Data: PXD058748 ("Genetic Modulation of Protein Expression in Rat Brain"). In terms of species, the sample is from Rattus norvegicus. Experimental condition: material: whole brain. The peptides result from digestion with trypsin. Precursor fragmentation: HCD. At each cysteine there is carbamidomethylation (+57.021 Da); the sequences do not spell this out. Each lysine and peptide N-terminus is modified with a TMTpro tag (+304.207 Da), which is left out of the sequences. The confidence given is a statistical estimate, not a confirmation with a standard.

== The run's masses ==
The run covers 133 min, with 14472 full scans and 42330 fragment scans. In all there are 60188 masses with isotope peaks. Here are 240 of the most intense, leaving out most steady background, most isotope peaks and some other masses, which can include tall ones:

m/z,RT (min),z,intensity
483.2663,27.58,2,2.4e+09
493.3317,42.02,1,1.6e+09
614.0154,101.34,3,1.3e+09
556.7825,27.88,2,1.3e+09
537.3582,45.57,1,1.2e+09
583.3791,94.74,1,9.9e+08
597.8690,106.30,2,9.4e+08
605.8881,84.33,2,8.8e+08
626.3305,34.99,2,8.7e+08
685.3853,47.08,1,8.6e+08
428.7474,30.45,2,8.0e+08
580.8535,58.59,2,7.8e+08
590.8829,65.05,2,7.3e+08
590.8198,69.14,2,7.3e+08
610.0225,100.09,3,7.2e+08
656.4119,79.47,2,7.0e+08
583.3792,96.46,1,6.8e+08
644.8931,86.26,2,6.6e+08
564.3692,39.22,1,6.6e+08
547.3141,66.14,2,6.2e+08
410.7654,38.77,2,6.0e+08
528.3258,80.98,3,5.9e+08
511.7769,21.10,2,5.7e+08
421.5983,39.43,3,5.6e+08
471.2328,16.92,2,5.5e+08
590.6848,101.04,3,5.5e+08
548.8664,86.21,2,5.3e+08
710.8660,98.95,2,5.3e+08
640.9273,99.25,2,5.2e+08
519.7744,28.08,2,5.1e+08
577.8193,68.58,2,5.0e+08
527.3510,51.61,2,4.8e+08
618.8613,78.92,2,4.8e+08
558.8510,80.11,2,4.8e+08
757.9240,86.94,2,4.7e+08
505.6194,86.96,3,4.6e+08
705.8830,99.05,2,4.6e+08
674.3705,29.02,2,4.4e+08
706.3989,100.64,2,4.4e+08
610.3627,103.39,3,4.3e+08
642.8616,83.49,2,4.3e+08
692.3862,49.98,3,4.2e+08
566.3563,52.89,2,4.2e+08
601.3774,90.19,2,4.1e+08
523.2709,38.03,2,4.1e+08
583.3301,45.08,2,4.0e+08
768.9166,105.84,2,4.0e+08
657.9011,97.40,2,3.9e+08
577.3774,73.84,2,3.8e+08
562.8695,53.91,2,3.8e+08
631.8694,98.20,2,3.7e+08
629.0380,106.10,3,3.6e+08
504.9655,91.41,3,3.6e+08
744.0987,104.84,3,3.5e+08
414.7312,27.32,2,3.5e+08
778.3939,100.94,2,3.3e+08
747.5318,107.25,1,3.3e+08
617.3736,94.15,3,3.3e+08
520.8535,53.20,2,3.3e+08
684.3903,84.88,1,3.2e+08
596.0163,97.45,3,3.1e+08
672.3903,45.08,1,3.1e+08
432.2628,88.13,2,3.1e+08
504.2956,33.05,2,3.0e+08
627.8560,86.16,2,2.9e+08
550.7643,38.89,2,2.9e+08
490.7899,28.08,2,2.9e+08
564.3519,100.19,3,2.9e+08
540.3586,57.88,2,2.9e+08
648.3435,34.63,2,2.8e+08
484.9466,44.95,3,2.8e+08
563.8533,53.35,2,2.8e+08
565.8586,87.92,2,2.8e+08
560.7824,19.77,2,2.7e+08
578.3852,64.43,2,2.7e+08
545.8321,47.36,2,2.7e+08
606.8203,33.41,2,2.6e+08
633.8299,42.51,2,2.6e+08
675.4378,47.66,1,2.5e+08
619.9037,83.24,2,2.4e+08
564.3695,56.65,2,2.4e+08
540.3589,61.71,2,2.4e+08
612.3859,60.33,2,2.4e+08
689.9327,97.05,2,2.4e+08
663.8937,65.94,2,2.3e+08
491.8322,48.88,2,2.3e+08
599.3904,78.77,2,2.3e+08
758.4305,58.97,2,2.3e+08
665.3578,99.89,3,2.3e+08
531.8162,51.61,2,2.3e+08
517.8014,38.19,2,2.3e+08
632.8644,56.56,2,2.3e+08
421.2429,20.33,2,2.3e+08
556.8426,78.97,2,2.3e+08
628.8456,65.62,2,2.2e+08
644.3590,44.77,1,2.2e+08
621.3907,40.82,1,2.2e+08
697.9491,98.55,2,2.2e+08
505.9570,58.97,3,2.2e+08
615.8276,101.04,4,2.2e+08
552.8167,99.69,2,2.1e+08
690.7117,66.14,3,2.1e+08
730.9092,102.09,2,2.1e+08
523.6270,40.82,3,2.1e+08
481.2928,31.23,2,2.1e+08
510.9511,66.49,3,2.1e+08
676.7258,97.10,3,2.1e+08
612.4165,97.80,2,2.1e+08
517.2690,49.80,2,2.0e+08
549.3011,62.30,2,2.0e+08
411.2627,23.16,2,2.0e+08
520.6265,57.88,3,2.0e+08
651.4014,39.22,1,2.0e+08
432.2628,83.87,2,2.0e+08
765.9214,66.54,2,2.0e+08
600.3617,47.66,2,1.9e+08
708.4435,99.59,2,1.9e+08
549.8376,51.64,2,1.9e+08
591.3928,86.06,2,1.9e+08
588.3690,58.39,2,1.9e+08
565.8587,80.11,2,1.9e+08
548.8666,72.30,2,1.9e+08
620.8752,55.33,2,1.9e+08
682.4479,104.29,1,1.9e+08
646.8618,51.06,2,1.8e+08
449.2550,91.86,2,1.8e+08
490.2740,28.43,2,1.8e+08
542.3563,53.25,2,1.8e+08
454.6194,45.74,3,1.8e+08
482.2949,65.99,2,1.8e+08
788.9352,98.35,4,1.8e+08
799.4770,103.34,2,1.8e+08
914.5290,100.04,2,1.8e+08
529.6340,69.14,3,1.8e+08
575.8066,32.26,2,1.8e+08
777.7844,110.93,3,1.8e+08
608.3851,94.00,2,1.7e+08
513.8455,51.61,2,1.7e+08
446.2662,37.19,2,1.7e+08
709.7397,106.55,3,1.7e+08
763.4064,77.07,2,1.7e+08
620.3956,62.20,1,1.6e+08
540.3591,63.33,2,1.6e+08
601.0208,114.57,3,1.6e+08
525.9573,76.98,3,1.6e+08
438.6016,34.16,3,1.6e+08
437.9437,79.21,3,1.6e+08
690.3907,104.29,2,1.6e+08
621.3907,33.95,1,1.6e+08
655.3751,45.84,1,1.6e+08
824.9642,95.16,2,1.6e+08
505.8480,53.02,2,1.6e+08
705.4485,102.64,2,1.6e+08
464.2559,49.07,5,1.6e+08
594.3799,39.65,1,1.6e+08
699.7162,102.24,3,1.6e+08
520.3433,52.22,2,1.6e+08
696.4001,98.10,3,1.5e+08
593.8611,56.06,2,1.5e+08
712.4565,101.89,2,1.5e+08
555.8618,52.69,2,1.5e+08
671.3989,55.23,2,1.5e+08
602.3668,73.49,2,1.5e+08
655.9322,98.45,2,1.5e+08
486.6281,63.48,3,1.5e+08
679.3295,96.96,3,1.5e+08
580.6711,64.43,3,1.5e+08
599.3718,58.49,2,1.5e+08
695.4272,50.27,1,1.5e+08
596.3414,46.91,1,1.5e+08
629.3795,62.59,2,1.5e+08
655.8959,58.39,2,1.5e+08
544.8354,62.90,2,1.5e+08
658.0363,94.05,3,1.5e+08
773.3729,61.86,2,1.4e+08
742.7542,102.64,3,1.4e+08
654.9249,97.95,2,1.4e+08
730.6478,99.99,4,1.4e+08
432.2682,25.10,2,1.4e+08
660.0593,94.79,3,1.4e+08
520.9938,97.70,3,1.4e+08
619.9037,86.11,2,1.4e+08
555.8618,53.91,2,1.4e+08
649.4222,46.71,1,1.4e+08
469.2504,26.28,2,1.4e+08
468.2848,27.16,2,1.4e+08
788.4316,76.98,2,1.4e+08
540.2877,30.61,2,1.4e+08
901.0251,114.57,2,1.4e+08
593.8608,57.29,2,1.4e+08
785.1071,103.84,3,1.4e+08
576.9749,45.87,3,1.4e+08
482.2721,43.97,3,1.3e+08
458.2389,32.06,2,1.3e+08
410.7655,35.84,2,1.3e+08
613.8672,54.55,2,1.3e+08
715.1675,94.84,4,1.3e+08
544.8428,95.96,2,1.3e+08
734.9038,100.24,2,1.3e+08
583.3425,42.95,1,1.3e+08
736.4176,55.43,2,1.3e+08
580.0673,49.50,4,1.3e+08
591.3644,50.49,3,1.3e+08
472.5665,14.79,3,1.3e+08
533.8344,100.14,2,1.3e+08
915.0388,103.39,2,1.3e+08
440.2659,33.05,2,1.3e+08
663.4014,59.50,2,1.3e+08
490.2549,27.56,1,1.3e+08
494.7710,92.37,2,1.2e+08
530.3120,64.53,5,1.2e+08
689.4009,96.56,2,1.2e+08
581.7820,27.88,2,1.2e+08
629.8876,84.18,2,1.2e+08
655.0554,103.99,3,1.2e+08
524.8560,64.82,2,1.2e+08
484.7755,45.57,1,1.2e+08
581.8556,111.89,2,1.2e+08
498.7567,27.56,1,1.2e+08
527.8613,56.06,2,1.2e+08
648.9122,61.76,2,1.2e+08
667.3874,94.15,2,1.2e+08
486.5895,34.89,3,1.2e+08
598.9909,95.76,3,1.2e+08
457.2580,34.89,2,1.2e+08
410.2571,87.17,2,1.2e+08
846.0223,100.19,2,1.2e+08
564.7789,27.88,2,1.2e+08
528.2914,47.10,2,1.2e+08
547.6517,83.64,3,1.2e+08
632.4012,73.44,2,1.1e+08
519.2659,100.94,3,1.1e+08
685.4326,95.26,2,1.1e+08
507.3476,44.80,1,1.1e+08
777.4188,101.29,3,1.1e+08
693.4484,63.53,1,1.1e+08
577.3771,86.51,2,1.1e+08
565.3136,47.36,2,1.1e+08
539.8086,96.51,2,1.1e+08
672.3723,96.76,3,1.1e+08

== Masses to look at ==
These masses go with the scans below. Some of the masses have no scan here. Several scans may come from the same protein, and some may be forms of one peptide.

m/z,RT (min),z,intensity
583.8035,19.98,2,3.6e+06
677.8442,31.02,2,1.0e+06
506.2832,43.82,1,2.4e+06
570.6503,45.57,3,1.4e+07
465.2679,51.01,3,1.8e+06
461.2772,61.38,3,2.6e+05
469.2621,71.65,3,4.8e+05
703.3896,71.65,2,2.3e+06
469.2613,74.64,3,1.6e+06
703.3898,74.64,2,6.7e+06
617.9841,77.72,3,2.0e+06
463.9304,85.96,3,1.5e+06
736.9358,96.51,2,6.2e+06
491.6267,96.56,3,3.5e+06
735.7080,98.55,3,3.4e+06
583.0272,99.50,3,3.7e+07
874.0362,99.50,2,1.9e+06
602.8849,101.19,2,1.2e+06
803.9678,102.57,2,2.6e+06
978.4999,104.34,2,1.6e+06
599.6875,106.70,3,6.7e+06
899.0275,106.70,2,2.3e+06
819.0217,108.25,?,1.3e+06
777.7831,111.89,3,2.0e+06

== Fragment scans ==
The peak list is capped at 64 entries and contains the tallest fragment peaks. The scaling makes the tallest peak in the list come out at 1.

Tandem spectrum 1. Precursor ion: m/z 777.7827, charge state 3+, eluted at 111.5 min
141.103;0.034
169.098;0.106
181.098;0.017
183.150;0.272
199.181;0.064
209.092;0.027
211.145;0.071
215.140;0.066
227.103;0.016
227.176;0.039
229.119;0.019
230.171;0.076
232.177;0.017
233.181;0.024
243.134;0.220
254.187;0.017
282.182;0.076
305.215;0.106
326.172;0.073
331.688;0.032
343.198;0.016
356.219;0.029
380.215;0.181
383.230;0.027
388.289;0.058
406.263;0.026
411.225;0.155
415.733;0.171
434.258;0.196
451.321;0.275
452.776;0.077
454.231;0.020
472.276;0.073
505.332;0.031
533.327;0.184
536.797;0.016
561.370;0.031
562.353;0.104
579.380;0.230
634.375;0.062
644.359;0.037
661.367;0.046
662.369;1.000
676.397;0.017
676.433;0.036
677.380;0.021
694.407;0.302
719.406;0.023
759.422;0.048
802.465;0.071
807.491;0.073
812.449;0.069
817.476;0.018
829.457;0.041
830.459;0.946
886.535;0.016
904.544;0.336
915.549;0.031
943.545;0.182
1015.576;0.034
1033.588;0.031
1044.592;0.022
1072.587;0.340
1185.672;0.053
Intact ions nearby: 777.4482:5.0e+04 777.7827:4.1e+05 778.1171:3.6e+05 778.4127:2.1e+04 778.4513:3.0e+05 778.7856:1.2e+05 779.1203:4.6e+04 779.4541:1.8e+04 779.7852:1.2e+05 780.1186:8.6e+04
Fragment matches: y1 451.32, y2 579.38, y3 694.41, y4 807.49, y5 904.54, y5²⁺ 452.78, y6 1033.59, b1 434.26, b2 533.33, b3 662.37, b4 759.42, b5 830.46, b6 943.55, b7 1072.59, b8 1185.67, y2-H2O 561.37, y2-NH3 562.35, y3-H2O 676.40, y3-NH3 677.38, y5-H2O 886.54, y6-H2O 1015.58, b3-H2O 644.36, b5-H2O 812.45, a1 406.26, a2 505.33, a3 634.38, a5 802.47, a6 915.55, a7 1044.59, int PA-CO 141.10, int PA 169.10, int PI-CO 183.15, int LL-CO 199.18, int EP-H2O 209.09, int PI 211.15, int LE-CO 215.14, int EP 227.10, int LL 227.18, int VE 229.12, int LE 243.13, int PAL 282.18, int VEP 326.17, int LEL 356.22, int EPAL 411.23, int PIDQ 454.23, whole tag 305.22
Assignment: EVEPALELLEPIDQK
ID confidence: secure
Source protein: Rab GDP dissociation inhibitor alpha (Gdi1, P50398)

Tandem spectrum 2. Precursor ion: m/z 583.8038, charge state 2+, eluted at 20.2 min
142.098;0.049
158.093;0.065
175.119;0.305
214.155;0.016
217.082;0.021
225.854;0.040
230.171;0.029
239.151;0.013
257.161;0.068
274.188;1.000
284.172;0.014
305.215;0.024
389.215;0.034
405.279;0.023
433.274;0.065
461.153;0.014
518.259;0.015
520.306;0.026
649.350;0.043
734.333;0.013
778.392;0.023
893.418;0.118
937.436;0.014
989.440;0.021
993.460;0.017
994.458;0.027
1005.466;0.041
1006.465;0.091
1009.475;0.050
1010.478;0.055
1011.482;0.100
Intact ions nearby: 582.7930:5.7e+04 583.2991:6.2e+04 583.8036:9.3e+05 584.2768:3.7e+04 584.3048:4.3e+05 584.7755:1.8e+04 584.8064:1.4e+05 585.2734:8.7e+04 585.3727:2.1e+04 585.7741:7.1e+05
Fragment matches: y1 175.12, y2 274.19, y3 389.22, y4 518.26, y6 734.33, b1 433.27, b2 520.31, b3 649.35, b4 778.39, b5 893.42, y1-NH3 158.09, y2-NH3 257.16, a1 405.28, int SE 217.08, int SEED 461.15, whole tag 305.22
Assignment: QSEEDVR
ID confidence: secure
Source protein: Negative regulator of ubiquitin-like proteins 1 (Nub1, A0ABK0LZ87)

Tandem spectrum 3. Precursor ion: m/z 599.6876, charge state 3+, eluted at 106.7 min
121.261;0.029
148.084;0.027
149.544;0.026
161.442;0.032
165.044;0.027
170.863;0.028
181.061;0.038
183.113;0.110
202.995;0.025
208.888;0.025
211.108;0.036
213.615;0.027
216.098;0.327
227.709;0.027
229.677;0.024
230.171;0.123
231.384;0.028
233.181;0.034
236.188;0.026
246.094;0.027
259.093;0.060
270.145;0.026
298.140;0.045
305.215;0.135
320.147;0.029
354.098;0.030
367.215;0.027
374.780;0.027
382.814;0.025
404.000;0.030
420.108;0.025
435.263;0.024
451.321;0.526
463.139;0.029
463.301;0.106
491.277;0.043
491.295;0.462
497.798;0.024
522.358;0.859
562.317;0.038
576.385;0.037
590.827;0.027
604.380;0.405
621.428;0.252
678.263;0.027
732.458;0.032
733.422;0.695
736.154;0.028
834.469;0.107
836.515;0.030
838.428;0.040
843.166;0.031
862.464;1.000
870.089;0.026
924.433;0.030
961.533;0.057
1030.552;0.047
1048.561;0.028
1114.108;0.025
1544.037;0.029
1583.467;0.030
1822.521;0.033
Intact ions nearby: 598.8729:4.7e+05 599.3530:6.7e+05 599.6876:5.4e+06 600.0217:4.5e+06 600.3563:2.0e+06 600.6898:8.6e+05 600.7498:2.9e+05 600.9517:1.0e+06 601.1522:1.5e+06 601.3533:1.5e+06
Fragment matches: y1 451.32, y2 522.36, y3 621.43, y5 836.52, b1 491.30, b2 604.38, b3 733.42, b4 862.46, b5 961.53, b6 1048.56, y4-NH3 732.46, b6-H2O 1030.55, a1 463.30, a2 576.39, a4 834.47, int SQ 216.10, int EE 259.09, whole tag 305.22
Assignment: WLEEVSQVAK
ID confidence: secure
Source protein: Numb-like protein (Numbl, A1L1I3)

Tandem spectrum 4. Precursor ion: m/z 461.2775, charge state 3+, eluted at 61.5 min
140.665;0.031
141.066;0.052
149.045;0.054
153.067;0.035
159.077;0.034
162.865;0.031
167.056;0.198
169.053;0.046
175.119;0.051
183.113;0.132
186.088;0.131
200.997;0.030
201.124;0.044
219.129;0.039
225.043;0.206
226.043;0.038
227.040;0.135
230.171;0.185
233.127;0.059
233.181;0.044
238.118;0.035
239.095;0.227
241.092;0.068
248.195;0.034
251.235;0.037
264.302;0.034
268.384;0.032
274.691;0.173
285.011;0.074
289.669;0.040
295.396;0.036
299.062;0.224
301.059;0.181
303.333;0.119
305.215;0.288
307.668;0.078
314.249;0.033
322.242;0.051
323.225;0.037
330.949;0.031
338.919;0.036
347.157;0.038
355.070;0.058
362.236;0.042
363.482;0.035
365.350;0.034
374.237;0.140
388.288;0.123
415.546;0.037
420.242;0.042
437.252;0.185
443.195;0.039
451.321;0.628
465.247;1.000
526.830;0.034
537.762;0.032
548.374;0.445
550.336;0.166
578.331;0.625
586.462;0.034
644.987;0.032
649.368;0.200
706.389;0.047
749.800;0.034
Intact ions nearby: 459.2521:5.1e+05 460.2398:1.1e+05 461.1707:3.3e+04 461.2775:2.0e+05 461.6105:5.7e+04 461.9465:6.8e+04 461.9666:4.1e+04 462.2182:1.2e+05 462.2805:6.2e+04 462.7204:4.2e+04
Fragment matches: y1 451.32, y2 548.37, y2²⁺ 274.69, b1 465.25, b2 578.33, b3 649.37, b4 706.39, a1 437.25, a2 550.34, int GQ 186.09, whole tag 305.22
Assignment: CLAGQPK
ID confidence: secure
Source protein: Neurofibromin (Nf1, P97526)

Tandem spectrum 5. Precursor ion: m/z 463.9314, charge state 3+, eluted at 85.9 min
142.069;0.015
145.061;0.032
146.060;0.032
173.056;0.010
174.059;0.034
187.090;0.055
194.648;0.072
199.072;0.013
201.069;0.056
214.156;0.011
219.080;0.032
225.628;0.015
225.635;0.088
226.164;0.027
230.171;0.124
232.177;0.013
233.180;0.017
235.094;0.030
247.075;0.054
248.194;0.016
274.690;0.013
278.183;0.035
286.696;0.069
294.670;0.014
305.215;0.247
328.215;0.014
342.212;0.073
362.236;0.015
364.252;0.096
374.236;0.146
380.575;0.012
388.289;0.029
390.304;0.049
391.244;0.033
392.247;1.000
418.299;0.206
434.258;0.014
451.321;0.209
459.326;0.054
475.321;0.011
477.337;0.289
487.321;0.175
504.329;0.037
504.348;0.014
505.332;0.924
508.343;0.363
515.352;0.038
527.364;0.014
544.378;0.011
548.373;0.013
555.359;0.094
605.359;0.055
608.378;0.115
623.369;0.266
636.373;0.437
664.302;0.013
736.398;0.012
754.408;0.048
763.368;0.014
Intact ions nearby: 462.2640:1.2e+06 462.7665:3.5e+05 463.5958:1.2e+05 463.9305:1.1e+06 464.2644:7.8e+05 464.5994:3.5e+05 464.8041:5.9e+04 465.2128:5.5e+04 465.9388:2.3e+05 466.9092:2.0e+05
Fragment matches: y1 451.32, y1²⁺ 226.16, y2 508.34, y3 623.37, y4 754.41, b1 392.25, b2 505.33, b3 636.37, y3-H2O 605.36, y4-H2O 736.40, b2-H2O 487.32, a1 364.25, a2 477.34, a3 608.38, int DG-CO 145.06, int DG 173.06, int MD-CO 219.08, int MD 247.08, whole tag 305.22
Assignment: SIMMDGK
ID confidence: secure
Source protein: Glucose-6-phosphate isomerase (Gpi, Q6P6V0)

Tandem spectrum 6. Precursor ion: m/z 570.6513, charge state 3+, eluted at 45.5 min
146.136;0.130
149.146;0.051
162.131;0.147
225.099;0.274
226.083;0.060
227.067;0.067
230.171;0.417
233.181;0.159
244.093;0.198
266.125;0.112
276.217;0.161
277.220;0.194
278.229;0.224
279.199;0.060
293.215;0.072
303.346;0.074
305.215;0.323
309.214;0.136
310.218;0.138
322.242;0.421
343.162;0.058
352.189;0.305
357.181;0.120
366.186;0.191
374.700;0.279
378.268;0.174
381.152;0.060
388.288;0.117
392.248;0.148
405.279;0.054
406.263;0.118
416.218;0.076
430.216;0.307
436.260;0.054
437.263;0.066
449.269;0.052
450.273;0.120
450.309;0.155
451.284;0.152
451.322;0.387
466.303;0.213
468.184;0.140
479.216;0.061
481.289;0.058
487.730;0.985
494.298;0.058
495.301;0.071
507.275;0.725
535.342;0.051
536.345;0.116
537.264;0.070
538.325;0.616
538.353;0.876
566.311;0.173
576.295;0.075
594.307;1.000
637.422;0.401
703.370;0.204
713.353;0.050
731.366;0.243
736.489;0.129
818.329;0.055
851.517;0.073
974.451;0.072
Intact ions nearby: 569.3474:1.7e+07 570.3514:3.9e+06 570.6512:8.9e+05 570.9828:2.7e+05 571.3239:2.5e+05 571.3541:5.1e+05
Fragment matches: y1 451.32, y2 538.35, y3 637.42, y4 736.49, y5 851.52, b1 392.25, b2 507.28, b3 594.31, b4 731.37, b4²⁺ 366.19, b5²⁺ 430.22, b6 974.45, b6²⁺ 487.73, b7²⁺ 537.26, y6-H2O²⁺ 481.29, b3-H2O 576.30, b4-H2O 713.35, b4-H2O²⁺ 357.18, b6-NH3²⁺ 479.22, a3 566.31, a4 703.37, int SH 225.10, int QD 244.09, int HQ 266.13, int QDV 343.16, int HQD 381.15, int DSHQ 468.18, whole tag 305.22
Assignment: SDSHQDVVSK
ID confidence: secure
Source protein: WASH complex subunit 2 (Washc2, Q80X08)

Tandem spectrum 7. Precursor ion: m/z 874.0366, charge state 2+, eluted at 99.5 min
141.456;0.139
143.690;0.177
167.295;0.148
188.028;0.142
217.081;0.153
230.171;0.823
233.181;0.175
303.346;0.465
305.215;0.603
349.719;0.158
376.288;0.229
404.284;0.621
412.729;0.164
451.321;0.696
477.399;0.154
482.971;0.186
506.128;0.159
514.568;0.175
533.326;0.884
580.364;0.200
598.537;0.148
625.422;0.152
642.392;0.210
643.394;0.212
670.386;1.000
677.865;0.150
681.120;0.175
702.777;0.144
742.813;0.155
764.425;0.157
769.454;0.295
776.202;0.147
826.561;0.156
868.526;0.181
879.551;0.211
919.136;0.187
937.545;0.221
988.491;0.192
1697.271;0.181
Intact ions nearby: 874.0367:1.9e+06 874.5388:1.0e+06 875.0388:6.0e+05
Fragment matches: y1 451.32, y2 580.36, y5 879.55, b1 404.28, b2 533.33, b3 670.39, b4 769.45, b5 868.53, b6-H2O 937.55, a1 376.29, a3 642.39, whole tag 305.22
Assignment: VEHVVSVLEK
ID confidence: secure
Source protein: UDP-glucose:glycoprotein glucosyltransferase 1 (Uggt1, Q9JLA3)

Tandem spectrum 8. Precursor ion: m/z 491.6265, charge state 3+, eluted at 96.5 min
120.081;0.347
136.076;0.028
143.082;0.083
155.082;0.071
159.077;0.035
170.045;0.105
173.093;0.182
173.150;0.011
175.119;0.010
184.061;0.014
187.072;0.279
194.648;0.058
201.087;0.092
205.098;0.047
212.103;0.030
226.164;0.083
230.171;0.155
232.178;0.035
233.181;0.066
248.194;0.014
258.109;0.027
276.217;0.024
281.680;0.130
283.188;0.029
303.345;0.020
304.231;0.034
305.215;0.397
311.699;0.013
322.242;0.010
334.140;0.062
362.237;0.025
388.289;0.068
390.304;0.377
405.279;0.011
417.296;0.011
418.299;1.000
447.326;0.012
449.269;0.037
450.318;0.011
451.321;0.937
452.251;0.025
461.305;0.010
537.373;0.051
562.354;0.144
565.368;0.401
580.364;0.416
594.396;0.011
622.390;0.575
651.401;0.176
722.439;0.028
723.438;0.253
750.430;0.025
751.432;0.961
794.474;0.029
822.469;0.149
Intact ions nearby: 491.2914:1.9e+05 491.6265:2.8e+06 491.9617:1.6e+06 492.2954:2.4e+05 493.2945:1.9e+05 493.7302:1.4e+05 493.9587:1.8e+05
Fragment matches: y1 451.32, y1²⁺ 226.16, y2 580.36, y3 651.40, y4 722.44, b1 418.30, b2 565.37, b3 622.39, b4 751.43, b5 822.47, y2-H2O 562.35, y2-H2O²⁺ 281.68, a1 390.30, a2 537.37, a3 594.40, a4 723.44, a5 794.47, int AA 143.08, int GE-CO 159.08, int EA-CO 173.09, int GE 187.07, int EA 201.09, int FG 205.10, int GEA 258.11, int FGE 334.14, immonium F 120.08, whole tag 305.22
Assignment: IFGEAAEK
ID confidence: secure
Source protein: Neurofibromin (Nf1, P97526)

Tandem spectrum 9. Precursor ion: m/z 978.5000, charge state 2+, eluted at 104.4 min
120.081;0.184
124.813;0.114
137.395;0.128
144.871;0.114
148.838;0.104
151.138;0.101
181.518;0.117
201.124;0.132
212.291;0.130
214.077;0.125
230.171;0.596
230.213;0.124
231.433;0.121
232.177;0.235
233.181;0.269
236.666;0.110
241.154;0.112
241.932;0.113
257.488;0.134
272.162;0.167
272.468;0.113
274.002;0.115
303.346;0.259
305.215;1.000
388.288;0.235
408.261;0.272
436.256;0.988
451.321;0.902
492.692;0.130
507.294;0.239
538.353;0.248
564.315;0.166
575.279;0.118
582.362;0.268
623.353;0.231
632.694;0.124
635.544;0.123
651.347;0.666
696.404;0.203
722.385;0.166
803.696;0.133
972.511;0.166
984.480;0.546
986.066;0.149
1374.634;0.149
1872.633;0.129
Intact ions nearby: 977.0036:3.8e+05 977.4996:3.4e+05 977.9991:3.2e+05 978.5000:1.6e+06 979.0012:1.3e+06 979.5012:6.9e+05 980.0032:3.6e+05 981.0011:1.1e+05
Fragment matches: y1 451.32, y2 582.36, y3 696.40, y5 972.51, b1 436.26, b2 507.29, b3 564.32, b4 651.35, b5 722.39, b7 984.48, b10 1374.63, a1 408.26, a4 623.35, immonium F 120.08, whole tag 305.22
Assignment: MAGSAFDFENMK
ID confidence: secure
Source protein: Rab GDP dissociation inhibitor alpha (Gdi1, P50398)

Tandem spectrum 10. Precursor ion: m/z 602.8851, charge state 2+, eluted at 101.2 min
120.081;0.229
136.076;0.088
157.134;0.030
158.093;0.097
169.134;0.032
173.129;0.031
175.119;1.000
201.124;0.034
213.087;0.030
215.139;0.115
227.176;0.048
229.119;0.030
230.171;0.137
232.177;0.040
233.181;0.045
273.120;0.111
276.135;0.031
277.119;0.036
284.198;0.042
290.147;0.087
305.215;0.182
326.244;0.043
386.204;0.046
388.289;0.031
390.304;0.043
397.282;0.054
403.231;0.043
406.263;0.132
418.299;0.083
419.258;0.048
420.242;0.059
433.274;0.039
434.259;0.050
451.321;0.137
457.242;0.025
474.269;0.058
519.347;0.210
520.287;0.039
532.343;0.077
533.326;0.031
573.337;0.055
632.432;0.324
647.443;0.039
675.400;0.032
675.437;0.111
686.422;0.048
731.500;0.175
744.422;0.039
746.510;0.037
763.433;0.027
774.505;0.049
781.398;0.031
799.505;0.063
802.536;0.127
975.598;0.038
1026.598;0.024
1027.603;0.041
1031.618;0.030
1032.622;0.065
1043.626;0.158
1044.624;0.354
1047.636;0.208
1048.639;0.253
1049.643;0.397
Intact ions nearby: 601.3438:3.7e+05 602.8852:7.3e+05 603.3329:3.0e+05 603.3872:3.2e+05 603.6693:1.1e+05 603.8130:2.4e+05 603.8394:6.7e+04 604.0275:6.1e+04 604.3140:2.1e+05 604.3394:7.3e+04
Fragment matches: y1 175.12, y2 290.15, y3 403.23, y4 474.27, y5 573.34, y6 686.42, y7 799.51, b1 406.26, b2 519.35, b3 632.43, b4 731.50, b5 802.54, y1-NH3 158.09, y2-NH3 273.12, y3-NH3 386.20, y4-NH3 457.24, int ID-CO 201.12, int LL 227.18, int ID 229.12, int LVA 284.20, int LLV 326.24, int LLVA 397.28, whole tag 305.22
Assignment: TLLVAIDR
ID confidence: secure
Source protein: SID1 transmembrane family member 2 (Sidt2, D3ZEH5)

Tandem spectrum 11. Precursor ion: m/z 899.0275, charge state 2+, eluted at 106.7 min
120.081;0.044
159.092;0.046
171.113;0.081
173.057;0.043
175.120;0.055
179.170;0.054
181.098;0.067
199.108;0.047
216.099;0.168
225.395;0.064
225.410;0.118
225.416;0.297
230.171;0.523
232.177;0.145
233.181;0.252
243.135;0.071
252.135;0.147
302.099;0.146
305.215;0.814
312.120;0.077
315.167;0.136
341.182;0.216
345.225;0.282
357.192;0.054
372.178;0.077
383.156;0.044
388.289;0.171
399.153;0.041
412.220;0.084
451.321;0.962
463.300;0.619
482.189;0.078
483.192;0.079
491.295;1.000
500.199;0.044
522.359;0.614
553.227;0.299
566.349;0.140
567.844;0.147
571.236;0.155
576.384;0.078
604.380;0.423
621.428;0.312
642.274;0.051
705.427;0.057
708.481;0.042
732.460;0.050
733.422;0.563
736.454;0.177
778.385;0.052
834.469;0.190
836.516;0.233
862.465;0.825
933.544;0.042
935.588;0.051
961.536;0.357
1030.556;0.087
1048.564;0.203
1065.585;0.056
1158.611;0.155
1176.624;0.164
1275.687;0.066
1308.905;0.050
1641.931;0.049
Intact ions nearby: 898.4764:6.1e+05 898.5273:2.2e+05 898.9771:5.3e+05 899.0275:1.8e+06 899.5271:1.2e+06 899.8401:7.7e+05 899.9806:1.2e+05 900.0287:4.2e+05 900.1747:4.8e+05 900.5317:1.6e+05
Same neutral mass as scan 3, in a different charge state and at about the same time. The peaks in common include scan 3's b3, b4, b5, b6, y1, y2, y3 and y5.
Fragment matches: y1 451.32, y2 522.36, y3 621.43, y5 836.52, y6 935.59, b1 491.30, b2 604.38, b3 733.42, b4 862.47, b5 961.54, b6 1048.56, b7 1176.62, b8 1275.69, y4-NH3 732.46, b6-H2O 1030.56, b7-H2O 1158.61, a1 463.30, a2 576.38, a3 705.43, a4 834.47, a5 933.54, int VA 171.11, int SQ 216.10, int LE 243.14, int VSQ 315.17, int LEE 372.18, immonium W 159.09, whole tag 305.22
Assignment: WLEEVSQVAK
ID confidence: secure
Source protein: Numb-like protein (Numbl, A1L1I3)

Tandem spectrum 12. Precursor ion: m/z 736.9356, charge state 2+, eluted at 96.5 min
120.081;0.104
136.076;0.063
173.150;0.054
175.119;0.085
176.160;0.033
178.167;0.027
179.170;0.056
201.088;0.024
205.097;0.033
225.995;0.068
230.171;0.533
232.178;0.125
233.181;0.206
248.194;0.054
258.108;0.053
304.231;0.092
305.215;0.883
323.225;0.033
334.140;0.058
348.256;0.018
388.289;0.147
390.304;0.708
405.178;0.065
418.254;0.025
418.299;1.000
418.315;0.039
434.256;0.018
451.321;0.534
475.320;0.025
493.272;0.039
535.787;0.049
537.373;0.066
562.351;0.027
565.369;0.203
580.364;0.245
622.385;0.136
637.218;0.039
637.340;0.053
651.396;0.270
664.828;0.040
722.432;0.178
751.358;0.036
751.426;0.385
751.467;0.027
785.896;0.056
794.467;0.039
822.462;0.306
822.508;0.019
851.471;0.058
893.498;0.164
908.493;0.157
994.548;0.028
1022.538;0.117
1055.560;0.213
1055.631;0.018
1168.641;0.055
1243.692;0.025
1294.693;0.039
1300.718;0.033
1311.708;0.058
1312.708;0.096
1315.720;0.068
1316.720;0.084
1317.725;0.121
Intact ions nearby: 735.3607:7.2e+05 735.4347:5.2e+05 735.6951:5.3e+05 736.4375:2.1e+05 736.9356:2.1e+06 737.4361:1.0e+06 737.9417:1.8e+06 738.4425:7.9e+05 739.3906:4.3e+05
The same neutral mass as scan 8, at another charge and at about the same time. Shared peaks include scan 8's b2, b3, b4, b5, y1, y2, y3 and y4.
Fragment matches: y1 451.32, y2 580.36, y3 651.40, y4 722.43, y5 851.47, y6 908.49, y7 1055.56, b1 418.30, b2 565.37, b3 622.39, b4 751.43, b5 822.46, b6 893.50, b7 1022.54, y2-H2O 562.35, a1 390.30, a2 537.37, a5 794.47, a7 994.55, int EA 201.09, int FG 205.10, int GEA 258.11, int FGE 334.14, immonium F 120.08, whole tag 305.22
Assignment: IFGEAAEK
ID confidence: secure
Source protein: Neurofibromin (Nf1, P97526)

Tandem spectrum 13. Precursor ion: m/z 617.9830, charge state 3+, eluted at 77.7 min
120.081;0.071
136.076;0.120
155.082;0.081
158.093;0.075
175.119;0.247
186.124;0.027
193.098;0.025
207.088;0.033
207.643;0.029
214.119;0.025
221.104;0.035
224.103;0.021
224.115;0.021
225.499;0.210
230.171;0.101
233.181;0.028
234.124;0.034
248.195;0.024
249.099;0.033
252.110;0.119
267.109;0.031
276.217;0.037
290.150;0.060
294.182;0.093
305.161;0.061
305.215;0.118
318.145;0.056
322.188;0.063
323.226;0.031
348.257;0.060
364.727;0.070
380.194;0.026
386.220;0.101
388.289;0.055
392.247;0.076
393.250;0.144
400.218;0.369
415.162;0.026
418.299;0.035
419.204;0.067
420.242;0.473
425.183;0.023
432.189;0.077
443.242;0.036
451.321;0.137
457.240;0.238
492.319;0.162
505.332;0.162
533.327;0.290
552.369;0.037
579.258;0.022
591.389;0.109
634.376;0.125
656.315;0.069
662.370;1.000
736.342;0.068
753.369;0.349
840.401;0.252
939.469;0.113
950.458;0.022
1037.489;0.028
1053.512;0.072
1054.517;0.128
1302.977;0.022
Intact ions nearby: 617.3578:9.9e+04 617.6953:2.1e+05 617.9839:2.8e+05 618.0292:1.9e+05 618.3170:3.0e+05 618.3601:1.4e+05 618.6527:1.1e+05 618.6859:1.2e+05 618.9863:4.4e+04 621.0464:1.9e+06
Fragment matches: y1 175.12, y2 322.19, y5 656.32, y6 753.37, y7 840.40, y8 939.47, y9 1053.51, b1 420.24, b2 533.33, b3 662.37, b4²⁺ 400.22, b5²⁺ 457.24, y1-NH3 158.09, y2-NH3 305.16, y3-NH3 419.20, y6-NH3 736.34, a1 392.25, a2 505.33, a3 634.38, int PG 155.08, int NV-CO 186.12, int NV 214.12, int HN-CO 224.12, int EH-H2O 249.10, int HN 252.11, int EH 267.11, int PGY 318.15, int LEH 380.19, int YNF 425.18, int PGYN 432.19, int PGYNF 579.26, immonium F 120.08, immonium Y 136.08, whole tag 305.22
Assignment: DLEHNVSPGYNFR
ID confidence: secure
Source protein: P2X purinoceptor 4 (P2rx4, P51577)

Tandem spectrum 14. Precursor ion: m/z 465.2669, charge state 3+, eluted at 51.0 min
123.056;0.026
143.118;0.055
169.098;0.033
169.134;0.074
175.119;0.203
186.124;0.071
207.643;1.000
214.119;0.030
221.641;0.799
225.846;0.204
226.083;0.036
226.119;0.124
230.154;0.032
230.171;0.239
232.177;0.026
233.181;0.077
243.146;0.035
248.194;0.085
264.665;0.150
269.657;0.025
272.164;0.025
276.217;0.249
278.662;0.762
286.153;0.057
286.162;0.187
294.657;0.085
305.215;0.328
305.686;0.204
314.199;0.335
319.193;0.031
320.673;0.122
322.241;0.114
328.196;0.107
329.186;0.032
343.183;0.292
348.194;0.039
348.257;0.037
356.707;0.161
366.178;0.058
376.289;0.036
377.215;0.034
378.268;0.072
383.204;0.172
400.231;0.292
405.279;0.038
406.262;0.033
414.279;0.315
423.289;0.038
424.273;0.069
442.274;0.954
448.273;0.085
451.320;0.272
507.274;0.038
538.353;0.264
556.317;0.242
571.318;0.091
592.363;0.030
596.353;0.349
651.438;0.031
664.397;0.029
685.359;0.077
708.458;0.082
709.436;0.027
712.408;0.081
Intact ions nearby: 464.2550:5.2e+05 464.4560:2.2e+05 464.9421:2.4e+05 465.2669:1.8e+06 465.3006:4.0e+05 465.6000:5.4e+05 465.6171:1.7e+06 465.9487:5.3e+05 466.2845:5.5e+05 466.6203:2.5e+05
Fragment matches: y1 175.12, y6 685.36, y6²⁺ 343.18, b1 442.27, b1²⁺ 221.64, b3 596.35, b4 709.44, y2-NH3 286.15, a1 414.28, whole tag 305.22
Assignment: HGPLDPVAQR
ID confidence: uncertain
Source protein: RCG26687 (rCG_26687, A6HLV0), if the peptide is right

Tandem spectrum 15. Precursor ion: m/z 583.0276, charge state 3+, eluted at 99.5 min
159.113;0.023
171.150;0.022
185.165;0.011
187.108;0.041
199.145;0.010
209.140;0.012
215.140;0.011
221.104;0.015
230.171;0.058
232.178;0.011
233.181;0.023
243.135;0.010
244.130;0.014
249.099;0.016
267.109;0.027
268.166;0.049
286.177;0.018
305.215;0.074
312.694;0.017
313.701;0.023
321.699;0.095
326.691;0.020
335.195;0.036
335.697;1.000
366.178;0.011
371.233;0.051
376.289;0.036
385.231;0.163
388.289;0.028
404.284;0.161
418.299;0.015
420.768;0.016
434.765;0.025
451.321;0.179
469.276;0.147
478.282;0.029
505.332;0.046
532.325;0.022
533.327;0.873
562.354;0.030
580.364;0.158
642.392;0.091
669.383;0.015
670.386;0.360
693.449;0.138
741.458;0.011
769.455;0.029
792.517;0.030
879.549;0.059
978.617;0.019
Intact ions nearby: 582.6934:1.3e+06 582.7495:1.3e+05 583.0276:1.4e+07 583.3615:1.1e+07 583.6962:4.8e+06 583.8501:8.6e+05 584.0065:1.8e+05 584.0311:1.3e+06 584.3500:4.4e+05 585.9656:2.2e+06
The same neutral mass as scan 7, at another charge and at about the same time. The peaks in common include that scan's b1, b2, b3, b4, y1, y2 and y5.
Fragment matches: y1 451.32, y2 580.36, y3 693.45, y4 792.52, y5 879.55, y6 978.62, b1 404.28, b2 533.33, b3 670.39, b3²⁺ 335.70, b4 769.46, b4²⁺ 385.23, b5²⁺ 434.77, b6²⁺ 478.28, y2-H2O 562.35, b3-H2O²⁺ 326.69, b6-H2O²⁺ 469.28, a1 376.29, a2 505.33, a3 642.39, a4 741.46, int VS-CO 159.11, int VV-CO 171.15, int VS 187.11, int VV 199.15, int LE-CO 215.14, int LE 243.14, int EH-H2O 249.10, int EH 267.11, int VVS-H2O 268.17, int VVS 286.18, int EHV 366.18, whole tag 305.22
Assignment: VEHVVSVLEK
ID confidence: secure
Source protein: UDP-glucose:glycoprotein glucosyltransferase 1 (Uggt1, Q9JLA3)

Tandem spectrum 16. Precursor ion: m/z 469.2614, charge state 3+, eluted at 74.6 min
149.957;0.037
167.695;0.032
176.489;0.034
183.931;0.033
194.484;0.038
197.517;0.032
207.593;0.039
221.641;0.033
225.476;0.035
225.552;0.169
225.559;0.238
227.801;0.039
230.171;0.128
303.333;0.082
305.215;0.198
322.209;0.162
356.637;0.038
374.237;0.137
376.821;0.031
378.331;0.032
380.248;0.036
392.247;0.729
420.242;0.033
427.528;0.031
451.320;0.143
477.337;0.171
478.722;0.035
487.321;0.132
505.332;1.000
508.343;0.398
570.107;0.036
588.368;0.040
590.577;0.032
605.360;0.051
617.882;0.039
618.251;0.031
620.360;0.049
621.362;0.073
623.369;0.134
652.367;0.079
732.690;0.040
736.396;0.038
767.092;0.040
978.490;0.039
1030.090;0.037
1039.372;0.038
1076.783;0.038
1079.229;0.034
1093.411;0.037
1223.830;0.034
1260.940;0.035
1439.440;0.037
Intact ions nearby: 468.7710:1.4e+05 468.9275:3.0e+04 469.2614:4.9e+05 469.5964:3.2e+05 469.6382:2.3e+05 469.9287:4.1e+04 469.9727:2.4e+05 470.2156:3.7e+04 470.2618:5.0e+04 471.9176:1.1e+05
Relative to scan 5, the neutral mass is about 15.99 Da heavier. Shared peaks include that scan's b1, b2, y1, y2 and y3. Shifted by that mass: that scan's b3 to 652.37.
Fragment matches: y1 451.32, y2 508.34, y3 623.37, b1 392.25, b2 505.33, b3 652.37, y3-H2O 605.36, y4-H2O 736.40, b2-H2O 487.32, b3-CH4SO 588.37, a2 477.34, whole tag 305.22
Assignment: SIM(+15.99)MDGK
ID confidence: secure
Source protein: Glucose-6-phosphate isomerase (Gpi, Q6P6V0)

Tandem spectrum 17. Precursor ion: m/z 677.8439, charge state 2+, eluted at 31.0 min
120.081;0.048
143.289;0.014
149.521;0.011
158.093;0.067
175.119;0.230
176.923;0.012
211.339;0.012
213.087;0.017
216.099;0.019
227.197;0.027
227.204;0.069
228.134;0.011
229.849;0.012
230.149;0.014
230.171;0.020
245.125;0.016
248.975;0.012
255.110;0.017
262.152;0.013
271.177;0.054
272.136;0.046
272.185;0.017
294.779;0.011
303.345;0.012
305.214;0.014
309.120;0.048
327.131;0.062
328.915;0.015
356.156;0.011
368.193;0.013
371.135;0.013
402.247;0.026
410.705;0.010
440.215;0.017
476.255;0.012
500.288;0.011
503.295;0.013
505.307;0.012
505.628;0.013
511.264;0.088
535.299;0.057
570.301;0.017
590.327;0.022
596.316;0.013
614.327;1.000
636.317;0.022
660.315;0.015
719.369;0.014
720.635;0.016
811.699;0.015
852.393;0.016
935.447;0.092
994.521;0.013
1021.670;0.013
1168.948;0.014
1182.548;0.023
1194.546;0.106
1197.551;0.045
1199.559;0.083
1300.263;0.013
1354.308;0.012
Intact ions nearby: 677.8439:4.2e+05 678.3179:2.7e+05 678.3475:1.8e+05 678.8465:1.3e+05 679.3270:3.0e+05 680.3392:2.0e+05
Fragment matches: y1 175.12, y2 262.15, y4 503.30, y5 590.33, y6 719.37, y8 935.45, b3 636.32, b5 852.39, y1-NH3 158.09, y2-NH3 245.13, whole tag 305.21
Assignment: DSEESLQSR
ID confidence: secure
Source protein: ESF1 homolog (Esf1, Q76MT4)

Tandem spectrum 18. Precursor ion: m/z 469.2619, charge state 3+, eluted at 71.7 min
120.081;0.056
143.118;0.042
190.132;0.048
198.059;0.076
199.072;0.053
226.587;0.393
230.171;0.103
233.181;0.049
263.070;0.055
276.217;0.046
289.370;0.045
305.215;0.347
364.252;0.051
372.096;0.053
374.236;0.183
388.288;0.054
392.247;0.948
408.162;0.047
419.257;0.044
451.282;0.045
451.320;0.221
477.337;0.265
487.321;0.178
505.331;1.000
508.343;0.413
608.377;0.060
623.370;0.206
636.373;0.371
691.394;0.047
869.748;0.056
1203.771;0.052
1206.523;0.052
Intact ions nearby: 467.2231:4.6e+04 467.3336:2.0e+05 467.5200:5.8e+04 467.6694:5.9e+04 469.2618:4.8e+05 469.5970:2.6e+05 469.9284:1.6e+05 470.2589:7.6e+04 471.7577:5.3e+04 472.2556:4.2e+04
Same precursor as scan 16, but 3 min earlier. A modification may sit on another residue here, which would move the fragments between the two sites. The peaks in common include that scan's b1, b2, y1, y2 and y3.
Fragment matches: y1 451.32, y2 508.34, y3 623.37, b1 392.25, b2 505.33, b3 636.37, b2-H2O 487.32, a1 364.25, a2 477.34, a3 608.38, int M(+15.99)D 263.07, whole tag 305.22
Assignment: SIMM(+15.99)DGK
ID confidence: secure
Source protein: Glucose-6-phosphate isomerase (Gpi, Q6P6V0)

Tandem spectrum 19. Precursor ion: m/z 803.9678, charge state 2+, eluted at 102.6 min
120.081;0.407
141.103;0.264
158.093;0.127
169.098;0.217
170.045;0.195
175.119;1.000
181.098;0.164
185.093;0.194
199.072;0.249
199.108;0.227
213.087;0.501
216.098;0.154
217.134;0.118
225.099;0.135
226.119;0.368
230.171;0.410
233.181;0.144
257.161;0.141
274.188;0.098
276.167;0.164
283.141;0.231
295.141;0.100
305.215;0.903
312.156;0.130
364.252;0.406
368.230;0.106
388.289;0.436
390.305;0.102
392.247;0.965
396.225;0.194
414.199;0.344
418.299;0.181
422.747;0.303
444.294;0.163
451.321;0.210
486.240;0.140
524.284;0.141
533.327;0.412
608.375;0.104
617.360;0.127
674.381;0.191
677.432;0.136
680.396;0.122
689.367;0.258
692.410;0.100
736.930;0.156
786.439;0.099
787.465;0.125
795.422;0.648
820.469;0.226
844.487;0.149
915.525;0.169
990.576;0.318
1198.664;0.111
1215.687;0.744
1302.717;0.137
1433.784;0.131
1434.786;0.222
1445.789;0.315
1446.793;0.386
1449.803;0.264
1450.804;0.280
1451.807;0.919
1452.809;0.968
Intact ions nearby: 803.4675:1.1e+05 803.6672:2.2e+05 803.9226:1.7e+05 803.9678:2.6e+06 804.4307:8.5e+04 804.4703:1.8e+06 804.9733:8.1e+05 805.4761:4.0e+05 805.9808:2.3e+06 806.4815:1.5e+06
Fragment matches: y1 175.12, y2 274.19, y4 444.29, y6 692.41, y8 820.47, y10 990.58, y12 1215.69, b1 392.25, b3 617.36, b4 674.38, b5 787.47, b6 844.49, b7 915.53, y1-NH3 158.09, y2-NH3 257.16, y12-NH3 1198.66, a1 364.25, int PQG 283.14, int PQGL 396.23, int PQGLGA 524.28, immonium F 120.08, whole tag 305.22
Assignment: SPQGLGAFTAVVR
ID confidence: secure
Source protein: Receptor-type tyrosine-protein phosphatase S (Ptprs, Q64605)

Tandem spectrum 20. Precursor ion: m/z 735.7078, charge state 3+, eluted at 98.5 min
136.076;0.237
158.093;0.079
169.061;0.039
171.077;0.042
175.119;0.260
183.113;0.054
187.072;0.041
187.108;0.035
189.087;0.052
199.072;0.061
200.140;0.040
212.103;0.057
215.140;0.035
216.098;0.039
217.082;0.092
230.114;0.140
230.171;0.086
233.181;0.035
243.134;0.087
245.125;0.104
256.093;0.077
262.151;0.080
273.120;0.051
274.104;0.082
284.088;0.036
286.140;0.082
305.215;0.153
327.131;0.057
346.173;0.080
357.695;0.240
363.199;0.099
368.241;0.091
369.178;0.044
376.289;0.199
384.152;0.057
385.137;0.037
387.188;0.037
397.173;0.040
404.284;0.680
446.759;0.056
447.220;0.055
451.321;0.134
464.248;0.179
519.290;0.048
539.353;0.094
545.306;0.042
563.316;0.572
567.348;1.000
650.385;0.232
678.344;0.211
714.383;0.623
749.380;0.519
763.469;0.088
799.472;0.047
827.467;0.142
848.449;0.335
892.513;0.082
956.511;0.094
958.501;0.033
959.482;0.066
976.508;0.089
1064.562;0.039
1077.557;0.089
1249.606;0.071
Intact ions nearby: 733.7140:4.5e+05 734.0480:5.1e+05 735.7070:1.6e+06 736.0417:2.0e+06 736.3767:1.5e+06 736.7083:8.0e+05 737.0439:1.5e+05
Fragment matches: y1 175.12, y2 262.15, y3 363.20, y4 464.25, y5 563.32, y6 678.34, y7 749.38, y8 848.45, y9 976.51, y10 1077.56, y12 1249.61, b1 404.28, b2 567.35, b3 714.38, b4 827.47, b5 956.51, y1-NH3 158.09, y2-NH3 245.13, y3-NH3 346.17, y4-NH3 447.22, y5-H2O 545.31, y9-H2O 958.50, y9-NH3 959.48, b3-CH4SO 650.39, b4-CH4SO 763.47, b5-CH4SO 892.51, b7-CH4SO 1064.56, a1 376.29, a2 539.35, a4 799.47, int EG-H2O 169.06, int TS-H2O 171.08, int EG 187.07, int TS 189.09, int DT-H2O 199.07, int TQ-H2O 212.10, int LE-CO 215.14, int DT 217.08, int TQ 230.11, int LE 243.13, int GDT-H2O 256.09, int GDT 274.10, int VAD 286.14, int ADVT 387.19, immonium Y 136.08, whole tag 305.22
Assignment: VYM(+15.99)LEGDTQVADVTTSR
ID confidence: secure
Source protein: Fatty acid synthase (Fasn, P12785)

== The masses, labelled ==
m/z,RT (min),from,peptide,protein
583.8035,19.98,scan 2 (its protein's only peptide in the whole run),QSEEDVR,Nub1 (rests on one peptide)
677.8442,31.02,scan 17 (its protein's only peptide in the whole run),DSEESLQSR,Esf1 (rests on one peptide)
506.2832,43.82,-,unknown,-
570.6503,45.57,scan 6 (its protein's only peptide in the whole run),SDSHQDVVSK,Washc2 (rests on one peptide)
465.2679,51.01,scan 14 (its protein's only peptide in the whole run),HGPLDPVAQR (only a guess),"RCG26687 (A6HLV0), if the peptide is right (rests on one peptide)"
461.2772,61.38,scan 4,CLAGQPK,Nf1
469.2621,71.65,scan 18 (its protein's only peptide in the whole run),SIMM(+15.99)DGK,Gpi (rests on one peptide)
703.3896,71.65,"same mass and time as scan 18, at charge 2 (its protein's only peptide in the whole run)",SIMM(+15.99)DGK,Gpi (rests on one peptide)
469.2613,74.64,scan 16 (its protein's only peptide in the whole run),SIM(+15.99)MDGK,Gpi (rests on one peptide)
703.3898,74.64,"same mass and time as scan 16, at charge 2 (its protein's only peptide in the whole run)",SIM(+15.99)MDGK,Gpi (rests on one peptide)
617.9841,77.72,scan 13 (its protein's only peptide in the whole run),DLEHNVSPGYNFR,P2rx4 (rests on one peptide)
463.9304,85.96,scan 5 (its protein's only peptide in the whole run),SIMMDGK,Gpi (rests on one peptide)
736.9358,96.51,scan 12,IFGEAAEK,Nf1
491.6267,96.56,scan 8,IFGEAAEK,Nf1
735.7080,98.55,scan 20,VYM(+15.99)LEGDTQVADVTTSR,Fasn
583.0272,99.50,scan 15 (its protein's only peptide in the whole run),VEHVVSVLEK,Uggt1 (rests on one peptide)
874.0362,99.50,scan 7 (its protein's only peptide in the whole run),VEHVVSVLEK,Uggt1 (rests on one peptide)
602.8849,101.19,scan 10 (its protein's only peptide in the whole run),TLLVAIDR,Sidt2 (rests on one peptide)
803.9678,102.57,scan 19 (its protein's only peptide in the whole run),SPQGLGAFTAVVR,Ptprs (rests on one peptide)
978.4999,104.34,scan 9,MAGSAFDFENMK,Gdi1
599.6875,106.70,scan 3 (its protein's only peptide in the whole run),WLEEVSQVAK,Numbl (rests on one peptide)
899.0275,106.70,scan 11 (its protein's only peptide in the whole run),WLEEVSQVAK,Numbl (rests on one peptide)
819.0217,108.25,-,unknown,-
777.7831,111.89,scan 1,EVEPALELLEPIDQK,Gdi1

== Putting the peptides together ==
- Scans 1 and 9: 2 peptides of Rab GDP dissociation inhibitor alpha (Gdi1, P50398). These scans cover residues 365-379 and 424-435 of its 447 residues.
- Scans 4, 8 and 12: 2 peptides of Neurofibromin (Nf1, P97526). These scans cover residues 70-77 and 93-99 of its 2820 residues.